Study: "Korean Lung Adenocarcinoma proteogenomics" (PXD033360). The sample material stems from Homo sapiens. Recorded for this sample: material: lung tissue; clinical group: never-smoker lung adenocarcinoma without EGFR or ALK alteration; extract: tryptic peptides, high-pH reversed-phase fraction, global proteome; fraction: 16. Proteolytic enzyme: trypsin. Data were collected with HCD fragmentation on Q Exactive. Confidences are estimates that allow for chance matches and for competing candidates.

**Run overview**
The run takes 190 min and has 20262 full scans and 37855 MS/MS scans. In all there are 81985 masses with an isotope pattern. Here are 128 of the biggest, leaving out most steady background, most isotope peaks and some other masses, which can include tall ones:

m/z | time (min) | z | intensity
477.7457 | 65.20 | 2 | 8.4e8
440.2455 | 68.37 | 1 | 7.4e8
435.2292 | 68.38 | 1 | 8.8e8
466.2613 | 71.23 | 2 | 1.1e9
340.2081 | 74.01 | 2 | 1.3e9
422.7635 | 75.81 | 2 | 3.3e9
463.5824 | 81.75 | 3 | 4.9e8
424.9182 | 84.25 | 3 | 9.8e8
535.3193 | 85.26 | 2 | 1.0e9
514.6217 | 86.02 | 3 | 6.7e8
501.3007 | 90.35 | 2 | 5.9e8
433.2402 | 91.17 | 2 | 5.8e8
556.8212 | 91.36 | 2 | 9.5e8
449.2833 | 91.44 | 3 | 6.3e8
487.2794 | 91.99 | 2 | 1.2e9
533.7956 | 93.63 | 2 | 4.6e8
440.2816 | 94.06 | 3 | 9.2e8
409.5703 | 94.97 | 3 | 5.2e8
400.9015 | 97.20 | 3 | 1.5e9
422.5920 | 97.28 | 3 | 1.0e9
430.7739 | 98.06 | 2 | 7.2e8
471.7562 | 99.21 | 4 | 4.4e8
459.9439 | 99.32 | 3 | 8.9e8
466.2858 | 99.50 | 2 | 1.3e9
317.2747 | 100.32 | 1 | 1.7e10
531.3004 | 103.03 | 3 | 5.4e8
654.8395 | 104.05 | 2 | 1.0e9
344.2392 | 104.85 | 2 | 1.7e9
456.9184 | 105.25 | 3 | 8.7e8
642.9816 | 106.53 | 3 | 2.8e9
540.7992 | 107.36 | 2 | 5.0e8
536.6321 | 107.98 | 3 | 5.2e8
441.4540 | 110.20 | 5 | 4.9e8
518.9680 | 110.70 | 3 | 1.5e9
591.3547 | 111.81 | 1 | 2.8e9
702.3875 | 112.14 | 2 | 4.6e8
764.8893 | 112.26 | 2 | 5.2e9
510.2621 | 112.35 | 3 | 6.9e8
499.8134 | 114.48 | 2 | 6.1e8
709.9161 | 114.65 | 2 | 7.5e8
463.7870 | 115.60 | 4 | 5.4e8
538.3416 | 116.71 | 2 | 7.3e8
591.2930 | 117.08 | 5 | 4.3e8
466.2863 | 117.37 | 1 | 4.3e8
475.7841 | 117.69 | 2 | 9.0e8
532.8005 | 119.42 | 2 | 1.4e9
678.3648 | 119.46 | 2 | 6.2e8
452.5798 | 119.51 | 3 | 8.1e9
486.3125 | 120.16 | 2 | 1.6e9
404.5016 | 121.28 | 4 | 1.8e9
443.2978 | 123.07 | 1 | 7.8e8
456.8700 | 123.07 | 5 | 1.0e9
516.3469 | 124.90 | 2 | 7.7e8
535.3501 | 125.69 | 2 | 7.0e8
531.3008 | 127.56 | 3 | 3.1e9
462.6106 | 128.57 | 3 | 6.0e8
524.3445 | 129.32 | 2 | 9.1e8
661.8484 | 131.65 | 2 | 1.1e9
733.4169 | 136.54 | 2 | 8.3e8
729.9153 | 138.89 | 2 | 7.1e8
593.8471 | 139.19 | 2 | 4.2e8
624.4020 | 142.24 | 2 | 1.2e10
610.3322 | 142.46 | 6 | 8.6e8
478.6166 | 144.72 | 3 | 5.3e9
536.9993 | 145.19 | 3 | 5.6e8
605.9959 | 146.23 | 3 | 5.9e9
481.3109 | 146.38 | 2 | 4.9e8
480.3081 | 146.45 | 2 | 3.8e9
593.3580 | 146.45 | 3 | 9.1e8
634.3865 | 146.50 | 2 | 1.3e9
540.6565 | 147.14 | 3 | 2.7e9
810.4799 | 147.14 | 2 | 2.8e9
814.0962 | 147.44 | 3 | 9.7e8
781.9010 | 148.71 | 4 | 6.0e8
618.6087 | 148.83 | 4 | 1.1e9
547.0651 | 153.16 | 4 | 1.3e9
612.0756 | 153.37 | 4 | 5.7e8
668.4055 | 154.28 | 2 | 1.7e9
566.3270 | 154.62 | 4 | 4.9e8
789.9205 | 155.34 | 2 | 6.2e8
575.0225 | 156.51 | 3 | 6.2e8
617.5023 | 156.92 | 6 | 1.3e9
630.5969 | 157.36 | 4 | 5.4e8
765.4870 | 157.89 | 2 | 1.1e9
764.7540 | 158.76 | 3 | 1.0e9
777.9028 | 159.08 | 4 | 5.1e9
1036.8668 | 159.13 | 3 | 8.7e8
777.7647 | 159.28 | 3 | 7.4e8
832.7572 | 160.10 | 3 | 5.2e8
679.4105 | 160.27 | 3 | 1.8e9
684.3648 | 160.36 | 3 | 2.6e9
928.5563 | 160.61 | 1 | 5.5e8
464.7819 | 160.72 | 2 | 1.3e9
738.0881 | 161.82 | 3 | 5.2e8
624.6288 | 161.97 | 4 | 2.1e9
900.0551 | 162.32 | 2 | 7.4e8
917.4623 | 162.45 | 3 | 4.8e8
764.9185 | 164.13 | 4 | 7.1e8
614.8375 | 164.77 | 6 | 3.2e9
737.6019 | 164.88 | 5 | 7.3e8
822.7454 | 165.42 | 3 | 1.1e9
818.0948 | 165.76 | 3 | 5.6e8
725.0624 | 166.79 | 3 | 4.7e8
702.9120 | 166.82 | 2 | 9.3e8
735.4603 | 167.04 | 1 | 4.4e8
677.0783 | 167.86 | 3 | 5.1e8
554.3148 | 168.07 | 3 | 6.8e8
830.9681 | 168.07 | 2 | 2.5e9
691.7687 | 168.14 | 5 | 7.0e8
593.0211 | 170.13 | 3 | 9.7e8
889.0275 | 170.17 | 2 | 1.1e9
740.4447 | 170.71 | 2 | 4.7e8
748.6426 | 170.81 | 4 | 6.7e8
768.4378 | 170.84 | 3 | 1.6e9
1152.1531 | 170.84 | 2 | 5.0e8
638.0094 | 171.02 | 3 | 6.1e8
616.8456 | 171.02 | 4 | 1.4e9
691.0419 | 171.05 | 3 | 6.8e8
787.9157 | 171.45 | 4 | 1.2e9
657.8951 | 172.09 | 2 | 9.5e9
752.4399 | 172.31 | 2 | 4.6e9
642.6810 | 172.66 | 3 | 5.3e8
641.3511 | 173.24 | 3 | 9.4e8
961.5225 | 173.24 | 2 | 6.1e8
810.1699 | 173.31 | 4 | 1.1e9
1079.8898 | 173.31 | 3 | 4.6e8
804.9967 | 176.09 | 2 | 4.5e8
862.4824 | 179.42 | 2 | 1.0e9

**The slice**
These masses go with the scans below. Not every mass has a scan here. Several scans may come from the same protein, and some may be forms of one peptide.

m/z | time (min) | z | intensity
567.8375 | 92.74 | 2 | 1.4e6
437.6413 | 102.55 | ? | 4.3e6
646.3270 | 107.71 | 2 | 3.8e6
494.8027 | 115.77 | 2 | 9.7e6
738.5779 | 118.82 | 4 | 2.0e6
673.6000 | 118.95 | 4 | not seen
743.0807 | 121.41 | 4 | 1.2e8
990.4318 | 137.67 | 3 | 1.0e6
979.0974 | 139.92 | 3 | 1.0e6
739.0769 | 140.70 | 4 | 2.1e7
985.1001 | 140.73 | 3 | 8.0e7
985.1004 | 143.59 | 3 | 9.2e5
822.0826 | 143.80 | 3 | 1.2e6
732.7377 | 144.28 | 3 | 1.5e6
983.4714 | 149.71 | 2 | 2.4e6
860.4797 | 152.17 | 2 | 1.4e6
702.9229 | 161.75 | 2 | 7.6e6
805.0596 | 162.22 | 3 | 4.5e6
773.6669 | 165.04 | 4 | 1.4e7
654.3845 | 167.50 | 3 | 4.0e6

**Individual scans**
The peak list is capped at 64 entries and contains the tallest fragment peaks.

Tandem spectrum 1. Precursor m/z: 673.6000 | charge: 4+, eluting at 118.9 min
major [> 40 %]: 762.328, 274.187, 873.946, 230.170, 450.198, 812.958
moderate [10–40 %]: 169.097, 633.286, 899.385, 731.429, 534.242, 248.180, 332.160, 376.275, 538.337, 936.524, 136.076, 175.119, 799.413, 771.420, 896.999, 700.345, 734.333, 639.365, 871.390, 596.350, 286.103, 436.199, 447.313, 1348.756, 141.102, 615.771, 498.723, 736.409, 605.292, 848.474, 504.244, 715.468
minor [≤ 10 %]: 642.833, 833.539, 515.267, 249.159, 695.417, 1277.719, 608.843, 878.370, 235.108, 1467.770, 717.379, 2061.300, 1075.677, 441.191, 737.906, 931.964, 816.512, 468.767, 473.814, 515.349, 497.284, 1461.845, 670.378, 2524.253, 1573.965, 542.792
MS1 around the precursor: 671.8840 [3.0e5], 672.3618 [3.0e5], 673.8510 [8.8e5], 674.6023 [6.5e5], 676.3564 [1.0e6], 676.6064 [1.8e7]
Ions assigned: 762.328 (b4), 230.170 (intact tag), 450.198 (b5++), 812.958 (y12++), 169.097 (internal PA), 633.286 (b3), 899.385 (b5), 731.429 (y11++), 534.242 (b7++), 332.160 (internal PAY), 376.275 (y1), 538.337 (y7++), 136.076 (imm(Y)), 896.999 (y14++), 734.333 (a4), 639.365 (y9++), 871.390 (a5), 1348.756 (y10), 141.102 (internal PA-CO), 615.771 (b8++), 498.723 (b6++), 605.292 (a3), 848.474 (y13++), 504.244 (b2), 715.468 (y4-NH3), 833.539 (y5), 1277.719 (y9), 235.108 (internal AY), 1075.677 (y7), 441.191 (b5-H2O++), 816.512 (y5-NH3), 473.814 (y6++), 515.349 (y2-NH3), 1461.845 (y11)
Match: [+229.1629]-C[+57.0215]NEEHPAYLASDEITTVRK[+229.1629] - 99%
From: Dynamin-like GTPase OPA1, mitochondrial (OPA1, O60313)

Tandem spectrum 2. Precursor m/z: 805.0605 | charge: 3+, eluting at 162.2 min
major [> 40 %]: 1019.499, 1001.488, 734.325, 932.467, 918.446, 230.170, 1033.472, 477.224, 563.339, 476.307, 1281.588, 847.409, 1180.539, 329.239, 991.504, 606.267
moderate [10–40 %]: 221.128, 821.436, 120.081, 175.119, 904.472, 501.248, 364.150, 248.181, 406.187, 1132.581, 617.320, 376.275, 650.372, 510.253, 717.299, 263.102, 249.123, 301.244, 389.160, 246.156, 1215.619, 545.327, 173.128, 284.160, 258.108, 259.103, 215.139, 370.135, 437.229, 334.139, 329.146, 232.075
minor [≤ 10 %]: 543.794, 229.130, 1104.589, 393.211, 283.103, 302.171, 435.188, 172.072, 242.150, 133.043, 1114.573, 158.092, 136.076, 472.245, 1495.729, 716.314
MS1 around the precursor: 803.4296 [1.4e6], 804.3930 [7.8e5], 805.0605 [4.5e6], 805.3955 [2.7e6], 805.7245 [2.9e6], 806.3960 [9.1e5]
Ions assigned: 1019.499 (b8), 1001.488 (b8-H2O), 734.325 (y6), 932.467 (b7), 918.446 (y8), 230.170 (intact tag), 1033.472 (y9), 477.224 (y4), 563.339 (b3), 476.307 (b2), 1281.588 (y11), 847.409 (y7), 1180.539 (y10), 329.239 (b1), 991.504 (a8), 606.267 (y5), 221.128 (internal TF-CO), 821.436 (b6), 120.081 (imm(F)), 175.119 (y1), 904.472 (a7), 364.150 (internal TFD), 406.187 (y3), 1132.581 (b9), 650.372 (b4), 717.299 (y6-NH3), 263.102 (internal FD), 249.123 (internal TF), 301.244 (a1), 389.160 (y3-NH3), 246.156 (y2), 1215.619 (b10-H2O), 545.327 (b3-H2O), 284.160 (internal SIT-H2O), 258.108 (internal QE), 259.103 (internal SNG), 215.139 (internal IT), 370.135 (internal SNGQ[-17.0265]), 334.139 (internal FDA), 329.146 (internal QEA), 232.075 (internal AC[+57.0215]), 229.130 (y2-NH3), 1104.589 (a9), 283.103 (internal NGQ[-17.0265]), 302.171 (internal SIT), 435.188 (internal TFDA), 172.072 (internal NG), 242.150 (internal IQ), 133.043 (imm(C(cam))), 1114.573 (b9-H2O), 158.092 (y1-NH3), 1495.729 (b12), 716.314 (y6-H2O)
Match: [+229.1629]-VFSSNGQ[-17.0265]SITFDAIQEAC[+57.0215]AR - 75%; or another sequence or form - 25%
From: Pulmonary surfactant-associated protein A1 (SFTPA1, Q8IWL2) (or a close relative), if the peptide is right

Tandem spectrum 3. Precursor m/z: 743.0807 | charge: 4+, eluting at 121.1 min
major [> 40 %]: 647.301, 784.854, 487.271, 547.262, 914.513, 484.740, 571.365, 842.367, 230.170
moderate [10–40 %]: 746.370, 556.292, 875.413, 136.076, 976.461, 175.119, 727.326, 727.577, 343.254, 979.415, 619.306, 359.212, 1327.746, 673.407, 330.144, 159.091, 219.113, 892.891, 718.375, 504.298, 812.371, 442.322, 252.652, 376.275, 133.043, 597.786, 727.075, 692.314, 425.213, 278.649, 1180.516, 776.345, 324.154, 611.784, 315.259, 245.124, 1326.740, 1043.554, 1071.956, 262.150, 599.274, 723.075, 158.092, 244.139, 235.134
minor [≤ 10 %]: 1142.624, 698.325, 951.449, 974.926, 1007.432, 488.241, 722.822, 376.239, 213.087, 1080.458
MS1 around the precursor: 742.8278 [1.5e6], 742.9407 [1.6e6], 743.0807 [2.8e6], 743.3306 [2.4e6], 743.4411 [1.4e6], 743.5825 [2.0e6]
Ions assigned: 647.301 (b3), 784.854 (y12++), 487.271 (b2), 484.740 (y7++), 842.367 (y13++), 230.170 (intact tag), 746.370 (b4), 875.413 (b5), 136.076 (imm(Y)), 175.119 (y1), 727.326 (precursor-CH4SO++++ M+1), 727.577 (precursor-CH4SO++++ M+2), 619.306 (a3), 359.212 (b1), 159.091 (imm(W)), 892.891 (y14++), 718.375 (a4), 812.371 (y6), 133.043 (imm(C(cam))), 727.075 (precursor-CH4SO++++), 692.314 (y10++), 425.213 (y3), 1180.516 (y9-NH3), 776.345 (y12-NH3++), 245.124 (y2-NH3), 262.150 (y2), 599.274 (y9++), 158.092 (y1-NH3), 244.139 (y2-H2O), 698.325 (y5), 951.449 (y7-NH3)
Match: [+229.1629]-EQC[+57.0215]VEM[+15.9949]YTDGQWNDRNC[+57.0215]LYSR - 90%
From: Pulmonary surfactant-associated protein A1 (SFTPA1, Q8IWL2) (or a close relative)
Another precursor seems to contribute: [+229.1629]-LVEPGSPAEK[+229.1629]/2 at m/z 742.94, with 376.275 (y1), 442.322 (b2), 571.365 (b3), 673.407 (y4), 914.513 (y7), 1043.554 (y8), 1142.624 (y9)

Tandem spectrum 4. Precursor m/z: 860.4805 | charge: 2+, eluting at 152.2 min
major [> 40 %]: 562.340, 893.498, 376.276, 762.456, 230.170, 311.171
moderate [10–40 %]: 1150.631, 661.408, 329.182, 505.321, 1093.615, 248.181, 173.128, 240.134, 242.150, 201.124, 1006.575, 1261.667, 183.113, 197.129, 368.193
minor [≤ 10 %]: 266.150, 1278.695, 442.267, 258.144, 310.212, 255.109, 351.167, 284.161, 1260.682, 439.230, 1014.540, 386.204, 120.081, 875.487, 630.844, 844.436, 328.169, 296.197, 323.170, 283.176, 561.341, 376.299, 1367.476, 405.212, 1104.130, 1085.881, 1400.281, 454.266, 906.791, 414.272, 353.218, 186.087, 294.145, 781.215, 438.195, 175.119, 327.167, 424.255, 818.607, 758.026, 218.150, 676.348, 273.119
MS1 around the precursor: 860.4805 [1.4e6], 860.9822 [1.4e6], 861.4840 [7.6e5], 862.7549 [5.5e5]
Ions assigned: 562.340 (y3), 893.498 (y6), 376.276 (y1), 762.456 (y5), 230.170 (intact tag), 311.171 (b4-H2O), 1150.631 (y9), 661.408 (y4), 329.182 (b4), 505.321 (y2), 1093.615 (y8), 173.128 (internal LS-CO), 240.134 (internal GSI-H2O), 242.150 (b3), 201.124 (internal LS), 1006.575 (y7), 1261.667 (y10-NH3), 183.113 (internal LS-H2O), 1278.695 (y10), 442.267 (b5), 258.144 (internal GSI), 255.109 (internal QGS-H2O), 1260.682 (y10-H2O), 386.204 (internal SLQG), 875.487 (y6-H2O), 630.844 (y10-H2O++), 414.272 (a5), 186.087 (internal QG), 424.255 (b5-H2O), 273.119 (internal QGS)
Match: GALSLQGSIMTVGEK[+229.1629] - 99%
From: Pulmonary surfactant-associated protein A1 (SFTPA1, Q8IWL2) (or a close relative)

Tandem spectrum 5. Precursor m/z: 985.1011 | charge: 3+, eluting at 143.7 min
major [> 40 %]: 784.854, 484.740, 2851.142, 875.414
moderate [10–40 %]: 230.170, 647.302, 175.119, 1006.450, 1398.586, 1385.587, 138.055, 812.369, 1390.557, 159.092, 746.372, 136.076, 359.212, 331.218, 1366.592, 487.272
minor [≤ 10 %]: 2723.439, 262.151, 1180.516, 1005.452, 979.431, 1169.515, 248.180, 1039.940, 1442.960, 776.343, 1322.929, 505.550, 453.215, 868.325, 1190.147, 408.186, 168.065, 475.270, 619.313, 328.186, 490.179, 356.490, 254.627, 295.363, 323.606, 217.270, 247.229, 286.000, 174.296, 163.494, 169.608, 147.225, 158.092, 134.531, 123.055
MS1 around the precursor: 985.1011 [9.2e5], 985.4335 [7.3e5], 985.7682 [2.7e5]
Against scan 3, the neutral mass is about 16.01 Da lighter. The peaks in common include that scan's b3, b4, b5, y1, y2, y6, y7++ and y12++.
Ions assigned: 784.854 (y12++), 484.740 (y7++), 875.414 (b5), 230.170 (intact tag), 647.302 (b3), 175.119 (y1), 1006.450 (b6), 1385.587 (b9), 812.369 (y6), 159.092 (imm(W)), 746.372 (b4), 136.076 (imm(Y)), 359.212 (b1), 331.218 (a1), 1366.592 (y10-NH3), 487.272 (b2), 262.151 (y2), 1180.516 (y9-NH3), 979.431 (precursor-NH3+++), 1169.515 (b7), 1039.940 (y16++), 776.343 (y12-NH3++), 408.186 (y3-NH3), 619.313 (a3), 158.092 (y1-NH3)
Match: [+229.1629]-EQC[+57.0215]VEMYTDGQWNDRNC[+57.0215]LYSR - 99%
From: Pulmonary surfactant-associated protein A1 (SFTPA1, Q8IWL2) (or a close relative)

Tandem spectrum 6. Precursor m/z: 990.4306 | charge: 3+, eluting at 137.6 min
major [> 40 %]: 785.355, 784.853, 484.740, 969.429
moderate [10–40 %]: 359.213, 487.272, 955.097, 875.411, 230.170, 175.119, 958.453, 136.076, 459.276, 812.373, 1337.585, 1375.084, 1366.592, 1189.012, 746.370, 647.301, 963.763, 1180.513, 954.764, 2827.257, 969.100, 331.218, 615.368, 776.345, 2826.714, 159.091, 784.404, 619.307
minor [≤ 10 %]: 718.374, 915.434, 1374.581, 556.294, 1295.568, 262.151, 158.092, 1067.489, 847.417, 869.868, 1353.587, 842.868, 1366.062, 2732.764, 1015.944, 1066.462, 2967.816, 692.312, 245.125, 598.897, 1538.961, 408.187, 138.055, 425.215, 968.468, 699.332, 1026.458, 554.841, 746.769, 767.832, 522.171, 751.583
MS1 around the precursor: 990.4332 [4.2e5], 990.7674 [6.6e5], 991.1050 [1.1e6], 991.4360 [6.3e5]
The same neutral mass as scan 3, in a different charge state, but 16 min later. The peaks in common include scan 3's b5, y1, y2, y3, y6, y7++, y10++ and y12++.
Ions assigned: 785.355 (y12++ M+1), 784.853 (y12++), 484.740 (y7++), 359.213 (b1), 487.272 (b2), 875.411 (b5), 230.170 (intact tag), 175.119 (y1), 958.453 (b6-CH4SO), 136.076 (imm(Y)), 459.276 (a2), 812.373 (y6), 1337.585 (b9-CH4SO), 1366.592 (y10-NH3), 746.370 (b4), 647.301 (b3), 1180.513 (y9-NH3), 969.100 (precursor-CH4SO+++), 331.218 (a1), 776.345 (y12-NH3++), 159.091 (imm(W)), 619.307 (a3), 718.374 (a4), 262.151 (y2), 158.092 (y1-NH3), 847.417 (a5), 692.312 (y10++), 245.125 (y2-NH3), 408.187 (y3-NH3), 425.215 (y3), 968.468 (y7)
Match: [+229.1629]-EQC[+57.0215]VEM[+15.9949]YTDGQWNDRNC[+57.0215]LYSR - 99%
From: Pulmonary surfactant-associated protein A1 (SFTPA1, Q8IWL2) (or a close relative)

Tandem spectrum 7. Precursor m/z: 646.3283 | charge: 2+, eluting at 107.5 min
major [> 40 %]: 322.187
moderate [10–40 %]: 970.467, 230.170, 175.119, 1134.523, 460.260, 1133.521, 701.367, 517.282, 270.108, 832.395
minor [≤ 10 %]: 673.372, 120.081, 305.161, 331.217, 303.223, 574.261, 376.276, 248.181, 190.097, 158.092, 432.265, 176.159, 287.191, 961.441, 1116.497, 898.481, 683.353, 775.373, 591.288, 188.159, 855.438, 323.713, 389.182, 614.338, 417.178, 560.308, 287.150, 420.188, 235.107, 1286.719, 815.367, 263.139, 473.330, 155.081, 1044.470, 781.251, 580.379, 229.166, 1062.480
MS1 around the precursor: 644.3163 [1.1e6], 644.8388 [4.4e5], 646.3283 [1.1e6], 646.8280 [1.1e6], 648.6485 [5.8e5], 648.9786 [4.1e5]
Ions assigned: 322.187 (y2), 970.467 (b8), 230.170 (intact tag), 175.119 (y1), 460.260 (b2), 701.367 (b5), 517.282 (b3), 270.108 (internal PGD), 832.395 (y8), 673.372 (a5), 120.081 (imm(F)), 305.161 (y2-NH3), 331.217 (b1), 303.223 (a1), 574.261 (y5-NH3), 158.092 (y1-NH3), 432.265 (a2), 961.441 (y9), 683.353 (b5-H2O), 775.373 (y7), 591.288 (y5), 855.438 (b7), 614.338 (b4), 417.178 (internal PGDF), 420.188 (y3-NH3), 815.367 (y8-NH3), 155.081 (internal GP)
Match: [+229.1629]-TEGPSPGDFR - 99%
From: Pulmonary surfactant-associated protein A1 (SFTPA1, Q8IWL2) (or a close relative)

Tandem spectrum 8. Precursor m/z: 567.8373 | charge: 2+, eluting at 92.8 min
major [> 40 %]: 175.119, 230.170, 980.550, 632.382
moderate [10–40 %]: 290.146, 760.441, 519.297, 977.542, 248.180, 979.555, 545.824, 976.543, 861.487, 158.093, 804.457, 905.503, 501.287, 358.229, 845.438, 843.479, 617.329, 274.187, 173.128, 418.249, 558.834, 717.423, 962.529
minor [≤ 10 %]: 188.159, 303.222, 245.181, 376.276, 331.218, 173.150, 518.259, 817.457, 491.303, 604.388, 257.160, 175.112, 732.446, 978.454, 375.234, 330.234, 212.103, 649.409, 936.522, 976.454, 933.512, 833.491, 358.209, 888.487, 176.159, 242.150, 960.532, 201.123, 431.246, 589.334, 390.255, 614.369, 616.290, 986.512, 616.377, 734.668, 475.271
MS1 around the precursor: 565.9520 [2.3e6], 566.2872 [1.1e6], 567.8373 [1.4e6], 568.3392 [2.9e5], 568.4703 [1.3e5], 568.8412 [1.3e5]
Ions assigned: 175.119 (y1), 230.170 (intact tag), 632.382 (b4), 760.441 (b5), 519.297 (b3), 861.487 (b6), 158.093 (y1-NH3), 804.457 (y7), 501.287 (b3-H2O), 843.479 (b6-H2O), 274.187 (y2), 173.128 (internal TV-CO), 418.249 (b2), 558.834 (precursor-H2O++), 717.423 (y6), 303.222 (a1), 331.218 (b1), 491.303 (a3), 604.388 (a4), 257.160 (y2-NH3), 732.446 (a5), 375.234 (y3), 833.491 (a6), 358.209 (y3-NH3), 242.150 (internal LQ), 201.123 (internal TV), 390.255 (a2), 614.369 (b4-H2O), 616.377 (y5)
Match: [+229.1629]-TSTLQTVR - 99%
From: NOP protein chaperone 1 (NOPCHAP1, Q8N5I9)

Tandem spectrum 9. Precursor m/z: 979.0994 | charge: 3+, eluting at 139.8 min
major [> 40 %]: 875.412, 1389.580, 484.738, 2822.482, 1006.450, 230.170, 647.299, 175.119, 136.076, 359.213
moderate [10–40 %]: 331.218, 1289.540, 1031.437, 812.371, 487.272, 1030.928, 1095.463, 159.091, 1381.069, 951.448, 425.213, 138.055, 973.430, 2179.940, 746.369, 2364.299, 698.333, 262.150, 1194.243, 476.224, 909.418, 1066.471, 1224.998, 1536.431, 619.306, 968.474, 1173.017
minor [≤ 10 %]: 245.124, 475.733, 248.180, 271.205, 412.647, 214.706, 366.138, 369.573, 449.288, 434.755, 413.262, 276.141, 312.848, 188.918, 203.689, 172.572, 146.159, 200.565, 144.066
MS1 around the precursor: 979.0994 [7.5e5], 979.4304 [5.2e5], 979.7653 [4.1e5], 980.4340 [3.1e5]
Compared with scan 5, the neutral mass is about 18.01 Da lighter. Recurring here: that scan's b3, b4, b5, b6, y1, y2, y6 and y7++. Moved by the same mass, divided by the ion's charge: that scan's y16++ to 1030.928.
Ions assigned: 875.412 (b5), 484.738 (y7++), 1006.450 (b6), 230.170 (intact tag), 647.299 (b3), 175.119 (y1), 136.076 (imm(Y)), 359.213 (b1), 331.218 (a1), 1031.437 (y16++ M+1), 812.371 (y6), 487.272 (b2), 1030.928 (y16++), 1095.463 (y17++), 159.091 (imm(W)), 1381.069 (b20++), 951.448 (y7-NH3), 425.213 (y3), 973.430 (precursor-NH3+++), 746.369 (b4), 698.333 (y5), 262.150 (y2), 476.224 (y7-NH3++), 1066.471 (y8-NH3), 1224.998 (y19++), 619.306 (a3), 968.474 (y7), 245.124 (y2-NH3), 475.733 (y7-H2O++)
Match: [+229.1629]-EQC[+57.0215]VEMYTD[-18.0106]GQWNDRNC[+57.0215]LYSR - 65%; or [+229.1629]-EQC[+57.0215]VEMYTDGQWND[-18.0106]RNC[+57.0215]LYSR - 15%; or [+229.1629]-EQC[+57.0215]VEMYT[-18.0106]DGQWNDRNC[+57.0215]LYSR - 10%
Too few site-determining ions to place the modification firmly.
From: Pulmonary surfactant-associated protein A1 (SFTPA1, Q8IWL2) (or a close relative)

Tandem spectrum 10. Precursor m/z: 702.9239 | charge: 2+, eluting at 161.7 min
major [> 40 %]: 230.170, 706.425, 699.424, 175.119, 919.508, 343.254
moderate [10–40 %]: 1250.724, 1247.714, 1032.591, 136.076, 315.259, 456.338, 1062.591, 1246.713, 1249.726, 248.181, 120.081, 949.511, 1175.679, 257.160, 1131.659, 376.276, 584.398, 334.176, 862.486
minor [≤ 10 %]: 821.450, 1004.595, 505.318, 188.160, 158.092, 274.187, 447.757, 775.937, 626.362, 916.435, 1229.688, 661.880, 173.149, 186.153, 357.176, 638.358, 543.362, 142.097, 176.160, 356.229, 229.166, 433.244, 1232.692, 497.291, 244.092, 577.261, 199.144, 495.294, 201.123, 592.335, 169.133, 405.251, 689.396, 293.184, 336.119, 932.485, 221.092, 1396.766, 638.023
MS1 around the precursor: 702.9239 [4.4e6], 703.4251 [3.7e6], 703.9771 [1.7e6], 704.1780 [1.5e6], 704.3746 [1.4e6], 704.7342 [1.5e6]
Ions assigned: 230.170 (intact tag), 706.425 (y6), 699.424 (b4), 175.119 (y1), 919.508 (b6), 343.254 (b1), 1032.591 (b7), 136.076 (imm(Y)), 315.259 (a1), 456.338 (b2), 1062.591 (y9), 949.511 (y8), 257.160 (y2-NH3), 1131.659 (b8), 584.398 (b3), 334.176 (internal YGL), 862.486 (b5), 821.450 (y7), 1004.595 (a7), 158.092 (y1-NH3), 274.187 (y2), 357.176 (internal LQD), 543.362 (y5), 356.229 (y3-NH3), 433.244 (internal YGLV), 244.092 (internal QD), 199.144 (internal VV), 689.396 (y6-NH3), 336.119 (internal DYG), 932.485 (y8-NH3), 221.092 (internal YG)
Match: [+229.1629]-LLQDYGLVVR - 99%
From: Exonuclease 3'-5' domain-containing protein 2 (EXD2, Q9NVH0)

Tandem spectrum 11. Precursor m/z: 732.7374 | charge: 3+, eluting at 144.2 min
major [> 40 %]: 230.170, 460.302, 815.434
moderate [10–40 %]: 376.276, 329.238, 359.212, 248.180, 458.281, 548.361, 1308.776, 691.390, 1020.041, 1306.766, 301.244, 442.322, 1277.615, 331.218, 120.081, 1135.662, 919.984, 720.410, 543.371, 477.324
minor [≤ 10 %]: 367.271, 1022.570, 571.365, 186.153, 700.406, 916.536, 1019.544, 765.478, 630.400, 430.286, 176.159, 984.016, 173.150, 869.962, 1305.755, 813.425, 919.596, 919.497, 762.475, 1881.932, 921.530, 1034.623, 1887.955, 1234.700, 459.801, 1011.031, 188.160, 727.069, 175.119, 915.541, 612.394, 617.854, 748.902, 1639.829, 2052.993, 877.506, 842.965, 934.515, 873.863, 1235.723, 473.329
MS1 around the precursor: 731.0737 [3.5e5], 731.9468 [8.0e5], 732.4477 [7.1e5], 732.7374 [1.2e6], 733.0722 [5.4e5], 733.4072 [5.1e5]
Ions assigned: 230.170 (intact tag), 460.302 (y4++), 815.434 (b5), 376.276 (y1), 359.212 (b1), 458.281 (b2), 691.390 (y8++), 1277.615 (b9), 331.218 (a1), 120.081 (imm(F)), 543.371 (a3), 367.271 (y2++), 571.365 (b3), 700.406 (b4), 430.286 (a2), 869.962 (y11++), 813.425 (y10++), 919.596 (y4), 919.497 (y12++), 1034.623 (y5), 1234.700 (y7), 727.069 (precursor-NH3+++), 617.854 (y7++), 748.902 (y9++)
Match: [+229.1629]-EVLEDFAEDGEK[+229.1629]K[+229.1629] - 99%
From: Dynamin-like GTPase OPA1, mitochondrial (OPA1, O60313)

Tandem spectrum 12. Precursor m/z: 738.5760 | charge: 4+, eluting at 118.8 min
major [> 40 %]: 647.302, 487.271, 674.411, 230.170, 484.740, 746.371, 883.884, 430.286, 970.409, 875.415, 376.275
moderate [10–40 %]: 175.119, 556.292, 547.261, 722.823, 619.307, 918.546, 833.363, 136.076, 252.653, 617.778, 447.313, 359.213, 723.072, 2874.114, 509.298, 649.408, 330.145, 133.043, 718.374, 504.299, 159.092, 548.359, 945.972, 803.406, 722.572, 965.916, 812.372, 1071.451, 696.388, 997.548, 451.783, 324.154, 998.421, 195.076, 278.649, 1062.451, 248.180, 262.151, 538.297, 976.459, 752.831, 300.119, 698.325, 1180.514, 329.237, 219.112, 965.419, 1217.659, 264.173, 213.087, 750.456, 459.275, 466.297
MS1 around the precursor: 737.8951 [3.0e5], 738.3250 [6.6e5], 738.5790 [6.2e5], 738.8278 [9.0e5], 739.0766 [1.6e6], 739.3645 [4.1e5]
Relative to scan 6, the neutral mass is about 18.00 Da lighter. The peaks in common include scan 6's b2, b3, b4, b5, y1, y2, y6 and y7++.
Ions assigned: 647.302 (b3), 487.271 (b2), 230.170 (intact tag), 484.740 (y7++), 746.371 (b4), 883.884 (y14++), 875.415 (b5), 175.119 (y1), 722.823 (precursor-CH4SO++++ M+1), 619.307 (a3), 833.363 (y13++), 136.076 (imm(Y)), 359.213 (b1), 723.072 (precursor-CH4SO++++ M+2), 133.043 (imm(C(cam))), 718.374 (a4), 159.092 (imm(W)), 722.572 (precursor-CH4SO++++), 965.916 (y15++ M+1), 812.372 (y6), 262.151 (y2), 538.297 (y4), 698.325 (y5), 1180.514 (y9-NH3), 965.419 (y15++), 459.275 (a2)
Match: [+229.1629]-EQC[+57.0215]VEM[+15.9949]YTD[-18.0106]GQWNDRNC[+57.0215]LYSR - 75%; or [+229.1629]-EQC[+57.0215]VEM[+15.9949]YTDGQWND[-18.0106]RNC[+57.0215]LYSR - 10%; or another sequence or form - 15%
Too few site-determining ions to place the modification firmly.
From: Pulmonary surfactant-associated protein A1 (SFTPA1, Q8IWL2) (or a close relative)

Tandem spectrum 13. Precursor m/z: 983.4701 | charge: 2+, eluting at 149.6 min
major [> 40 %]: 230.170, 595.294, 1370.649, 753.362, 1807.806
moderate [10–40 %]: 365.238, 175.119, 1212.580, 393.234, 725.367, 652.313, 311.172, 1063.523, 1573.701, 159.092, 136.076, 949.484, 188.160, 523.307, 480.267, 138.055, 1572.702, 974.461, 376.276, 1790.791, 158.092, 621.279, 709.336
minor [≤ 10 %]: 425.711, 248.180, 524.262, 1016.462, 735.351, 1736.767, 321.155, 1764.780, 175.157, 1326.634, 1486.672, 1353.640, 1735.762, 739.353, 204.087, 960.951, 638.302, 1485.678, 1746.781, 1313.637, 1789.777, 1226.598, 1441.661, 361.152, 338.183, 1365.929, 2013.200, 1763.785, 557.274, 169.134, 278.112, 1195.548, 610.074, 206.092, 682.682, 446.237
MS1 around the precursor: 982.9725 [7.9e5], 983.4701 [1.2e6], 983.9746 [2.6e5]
Ions assigned: 230.170 (intact tag), 595.294 (b3), 1370.649 (y11), 753.362 (b5), 365.238 (a1), 175.119 (y1), 1212.580 (y9), 393.234 (b1), 725.367 (a5), 652.313 (b4), 311.172 (internal PVN), 1063.523 (b8), 1573.701 (y13 M+1), 159.092 (imm(W)), 136.076 (imm(Y)), 949.484 (b7), 480.267 (b2), 1572.702 (y13), 974.461 (precursor-NH3++), 158.092 (y1-NH3), 621.279 (y4-NH3), 524.262 (y3), 1016.462 (y7), 735.351 (b5-H2O), 321.155 (y2-NH3), 1486.672 (y12 M+1), 739.353 (y5), 638.302 (y4), 1485.678 (y12), 1313.637 (y10), 1226.598 (b9), 338.183 (y2), 278.112 (internal NY), 1195.548 (y9-NH3)
Match: [+229.1629]-YSDGTPVNYTNWYR via the M+1 peak - 99%
From: Pulmonary surfactant-associated protein A1 (SFTPA1, Q8IWL2) (or a close relative)

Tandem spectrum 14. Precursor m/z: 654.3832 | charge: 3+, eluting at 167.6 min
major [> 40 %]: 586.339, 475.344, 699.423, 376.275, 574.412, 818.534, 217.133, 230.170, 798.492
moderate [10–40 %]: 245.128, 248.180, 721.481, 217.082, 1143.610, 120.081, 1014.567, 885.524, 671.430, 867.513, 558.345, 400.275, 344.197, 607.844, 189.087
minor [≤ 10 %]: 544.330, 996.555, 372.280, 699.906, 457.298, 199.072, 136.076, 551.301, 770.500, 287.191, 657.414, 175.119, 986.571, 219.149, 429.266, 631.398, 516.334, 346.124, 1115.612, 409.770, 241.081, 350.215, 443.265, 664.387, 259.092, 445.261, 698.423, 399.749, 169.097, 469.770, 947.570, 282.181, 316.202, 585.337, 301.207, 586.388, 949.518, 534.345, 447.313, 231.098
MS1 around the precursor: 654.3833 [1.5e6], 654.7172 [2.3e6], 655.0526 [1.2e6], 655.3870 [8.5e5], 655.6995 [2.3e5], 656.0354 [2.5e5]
Ions assigned: 586.339 (b4), 475.344 (y2), 699.423 (b5), 376.275 (y1), 574.412 (y3), 818.534 (y5), 217.133 (internal PF-CO), 230.170 (intact tag), 798.492 (b6), 245.128 (internal PF), 721.481 (y4), 217.082 (internal SE), 1143.610 (b9), 120.081 (imm(F)), 1014.567 (b8), 885.524 (b7), 671.430 (a5), 867.513 (b7-H2O), 558.345 (a4), 400.275 (b2), 344.197 (internal PFV), 189.087 (internal SE-CO), 996.555 (b8-H2O), 372.280 (a2), 457.298 (b3), 199.072 (internal SE-H2O), 770.500 (a6), 287.191 (b1), 986.571 (a8), 346.124 (internal SEE), 1115.612 (a9), 409.770 (y5++), 241.081 (internal EE-H2O), 443.265 (internal PFVV), 259.092 (internal EE), 947.570 (y6), 231.098 (internal EE-CO)
Match: [+229.1629]-GIGELVSEEPFVVK[+229.1629] - 99%
From: Exonuclease 3'-5' domain-containing protein 2 (EXD2, Q9NVH0)

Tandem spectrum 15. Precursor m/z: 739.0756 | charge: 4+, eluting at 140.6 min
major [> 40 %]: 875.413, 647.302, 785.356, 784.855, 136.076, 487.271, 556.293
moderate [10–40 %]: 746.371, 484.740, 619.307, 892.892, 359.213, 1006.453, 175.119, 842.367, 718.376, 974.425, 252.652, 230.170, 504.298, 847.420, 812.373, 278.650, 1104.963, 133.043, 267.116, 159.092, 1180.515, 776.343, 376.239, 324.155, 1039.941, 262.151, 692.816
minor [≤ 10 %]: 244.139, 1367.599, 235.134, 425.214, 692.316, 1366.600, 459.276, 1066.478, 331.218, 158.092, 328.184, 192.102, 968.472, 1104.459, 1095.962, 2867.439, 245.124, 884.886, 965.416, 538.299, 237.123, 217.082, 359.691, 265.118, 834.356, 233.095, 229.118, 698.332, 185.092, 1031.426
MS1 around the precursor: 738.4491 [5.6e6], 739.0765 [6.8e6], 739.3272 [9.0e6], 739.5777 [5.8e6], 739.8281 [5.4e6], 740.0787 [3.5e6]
Same neutral mass as scan 5, at another charge, but 3 min earlier. The peaks in common include that scan's b5, b6, y1, y2, y6, y7++, y12++ and y16++.
Ions assigned: 875.413 (b5), 647.302 (b3), 785.356 (y12++ M+1), 784.855 (y12++), 136.076 (imm(Y)), 487.271 (b2), 746.371 (b4), 484.740 (y7++), 619.307 (a3), 892.892 (y14++), 359.213 (b1), 1006.453 (b6), 175.119 (y1), 842.367 (y13++), 718.376 (a4), 974.425 (y15++), 230.170 (intact tag), 847.420 (a5), 812.373 (y6), 1104.963 (y17++ M+1), 133.043 (imm(C(cam))), 159.092 (imm(W)), 1180.515 (y9-NH3), 776.343 (y12-NH3++), 1039.941 (y16++), 262.151 (y2), 692.816 (y10++ M+1), 244.139 (y2-H2O), 1367.599 (y10-NH3 M+1), 425.214 (y3), 692.316 (y10++), 1366.600 (y10-NH3), 459.276 (a2), 1066.478 (y8-NH3), 331.218 (a1), 158.092 (y1-NH3), 968.472 (y7), 1104.459 (y17++), 245.124 (y2-NH3), 965.416 (y15-H2O++), 538.299 (y4), 237.123 (internal YT-CO), 217.082 (internal TD), 265.118 (internal YT), 229.118 (internal VE), 698.332 (y5), 1031.426 (y16-NH3++)
Match: [+229.1629]-EQC[+57.0215]VEMYTDGQWNDRNC[+57.0215]LYSR - 99%
From: Pulmonary surfactant-associated protein A1 (SFTPA1, Q8IWL2) (or a close relative)

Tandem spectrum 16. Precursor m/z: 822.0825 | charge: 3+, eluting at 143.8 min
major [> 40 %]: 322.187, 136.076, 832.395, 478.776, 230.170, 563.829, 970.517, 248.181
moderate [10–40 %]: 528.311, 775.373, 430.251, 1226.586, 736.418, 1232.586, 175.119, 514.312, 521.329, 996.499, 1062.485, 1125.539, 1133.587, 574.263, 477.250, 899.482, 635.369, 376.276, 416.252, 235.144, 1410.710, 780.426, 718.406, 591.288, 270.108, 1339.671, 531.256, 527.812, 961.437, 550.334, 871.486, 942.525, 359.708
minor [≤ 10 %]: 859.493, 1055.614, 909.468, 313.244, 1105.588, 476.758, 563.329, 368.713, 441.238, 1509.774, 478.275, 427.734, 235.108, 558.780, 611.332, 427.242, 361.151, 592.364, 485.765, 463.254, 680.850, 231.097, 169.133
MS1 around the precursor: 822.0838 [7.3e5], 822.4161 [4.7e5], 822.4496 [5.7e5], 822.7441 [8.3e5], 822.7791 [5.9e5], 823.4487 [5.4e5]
Relative to scan 7, the neutral mass is about 1172.58 Da heavier. Shared peaks include that scan's y1, y2, y5, y7, y8 and y9.
Ions assigned: 322.187 (y2), 136.076 (imm(Y)), 832.395 (y8), 230.170 (intact tag), 970.517 (b6), 775.373 (y7), 736.418 (b4), 1232.586 (y12), 175.119 (y1), 521.329 (b2), 1062.485 (y10), 1133.587 (b7), 574.263 (y5-NH3), 477.250 (b6-NH3++), 899.482 (b5), 635.369 (b3), 718.406 (b4-H2O), 591.288 (y5), 270.108 (internal PGD), 961.437 (y9), 871.486 (a5), 942.525 (a6), 359.708 (b4-H2O++), 1105.588 (a7), 476.758 (b6-H2O++), 368.713 (b4++), 441.238 (b5-H2O++), 235.108 (internal YA), 558.780 (b7-NH3++), 485.765 (b6++), 231.097 (internal TE)
Match: K[+229.1629]YNTYAYVGLTEGPSPGDFR - 99%
From: Pulmonary surfactant-associated protein A1 (SFTPA1, Q8IWL2) (or a close relative)

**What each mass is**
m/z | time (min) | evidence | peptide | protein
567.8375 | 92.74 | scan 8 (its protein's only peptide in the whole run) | [+229.1629]-TSTLQTVR | NOPCHAP1 (rests on one peptide)
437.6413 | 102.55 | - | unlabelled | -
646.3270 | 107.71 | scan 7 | [+229.1629]-TEGPSPGDFR | SFTPA1 (or a close relative)
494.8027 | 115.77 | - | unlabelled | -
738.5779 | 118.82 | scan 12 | [+229.1629]-EQC[+57.0215]VEM[+15.9949]YTD[-18.0106]GQWNDRNC[+57.0215]LYSR (site uncertain) | SFTPA1 (or a close relative)
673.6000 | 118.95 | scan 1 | [+229.1629]-C[+57.0215]NEEHPAYLASDEITTVRK[+229.1629] | OPA1
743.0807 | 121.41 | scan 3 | [+229.1629]-EQC[+57.0215]VEM[+15.9949]YTDGQWNDRNC[+57.0215]LYSR | SFTPA1 (or a close relative)
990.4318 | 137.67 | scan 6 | [+229.1629]-EQC[+57.0215]VEM[+15.9949]YTDGQWNDRNC[+57.0215]LYSR | SFTPA1 (or a close relative)
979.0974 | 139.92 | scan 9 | [+229.1629]-EQC[+57.0215]VEMYTD[-18.0106]GQWNDRNC[+57.0215]LYSR (site uncertain) | SFTPA1 (or a close relative)
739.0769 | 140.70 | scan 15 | [+229.1629]-EQC[+57.0215]VEMYTDGQWNDRNC[+57.0215]LYSR | SFTPA1 (or a close relative)
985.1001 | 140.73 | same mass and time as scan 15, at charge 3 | [+229.1629]-EQC[+57.0215]VEMYTDGQWNDRNC[+57.0215]LYSR | SFTPA1 (or a close relative)
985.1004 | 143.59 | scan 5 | [+229.1629]-EQC[+57.0215]VEMYTDGQWNDRNC[+57.0215]LYSR | SFTPA1 (or a close relative)
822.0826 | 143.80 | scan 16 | K[+229.1629]YNTYAYVGLTEGPSPGDFR | SFTPA1 (or a close relative)
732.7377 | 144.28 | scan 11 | [+229.1629]-EVLEDFAEDGEK[+229.1629]K[+229.1629] | OPA1
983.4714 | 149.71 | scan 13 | [+229.1629]-YSDGTPVNYTNWYR via the M+1 peak | SFTPA1 (or a close relative)
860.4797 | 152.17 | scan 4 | GALSLQGSIMTVGEK[+229.1629] | SFTPA1 (or a close relative)
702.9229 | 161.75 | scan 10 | [+229.1629]-LLQDYGLVVR | EXD2
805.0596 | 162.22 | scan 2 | [+229.1629]-VFSSNGQ[-17.0265]SITFDAIQEAC[+57.0215]AR (uncertain) | SFTPA1 (or a close relative), if the peptide is right
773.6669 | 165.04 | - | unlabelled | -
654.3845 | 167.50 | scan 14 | [+229.1629]-GIGELVSEEPFVVK[+229.1629] | EXD2

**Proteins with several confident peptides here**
- Scans 1 and 11: 2 peptides of Dynamin-like GTPase OPA1, mitochondrial (OPA1, O60313). These scans cover residues 801-819 and 912-924 of its 960 residues.
- Scans 3, 4, 5, 6, 7, 9, 12, 13, 15 and 16: 5 peptides of Pulmonary surfactant-associated protein A1 (SFTPA1, Q8IWL2). These scans cover residues 123-137, 180-213 and 222-242 of its 248 residues. Each could also come from a close relative. Scan 2 may belong here too.
- Scans 10 and 14: 2 peptides of Exonuclease 3'-5' domain-containing protein 2 (EXD2, Q9NVH0). These scans cover residues 175-184 and 383-396 of its 621 residues.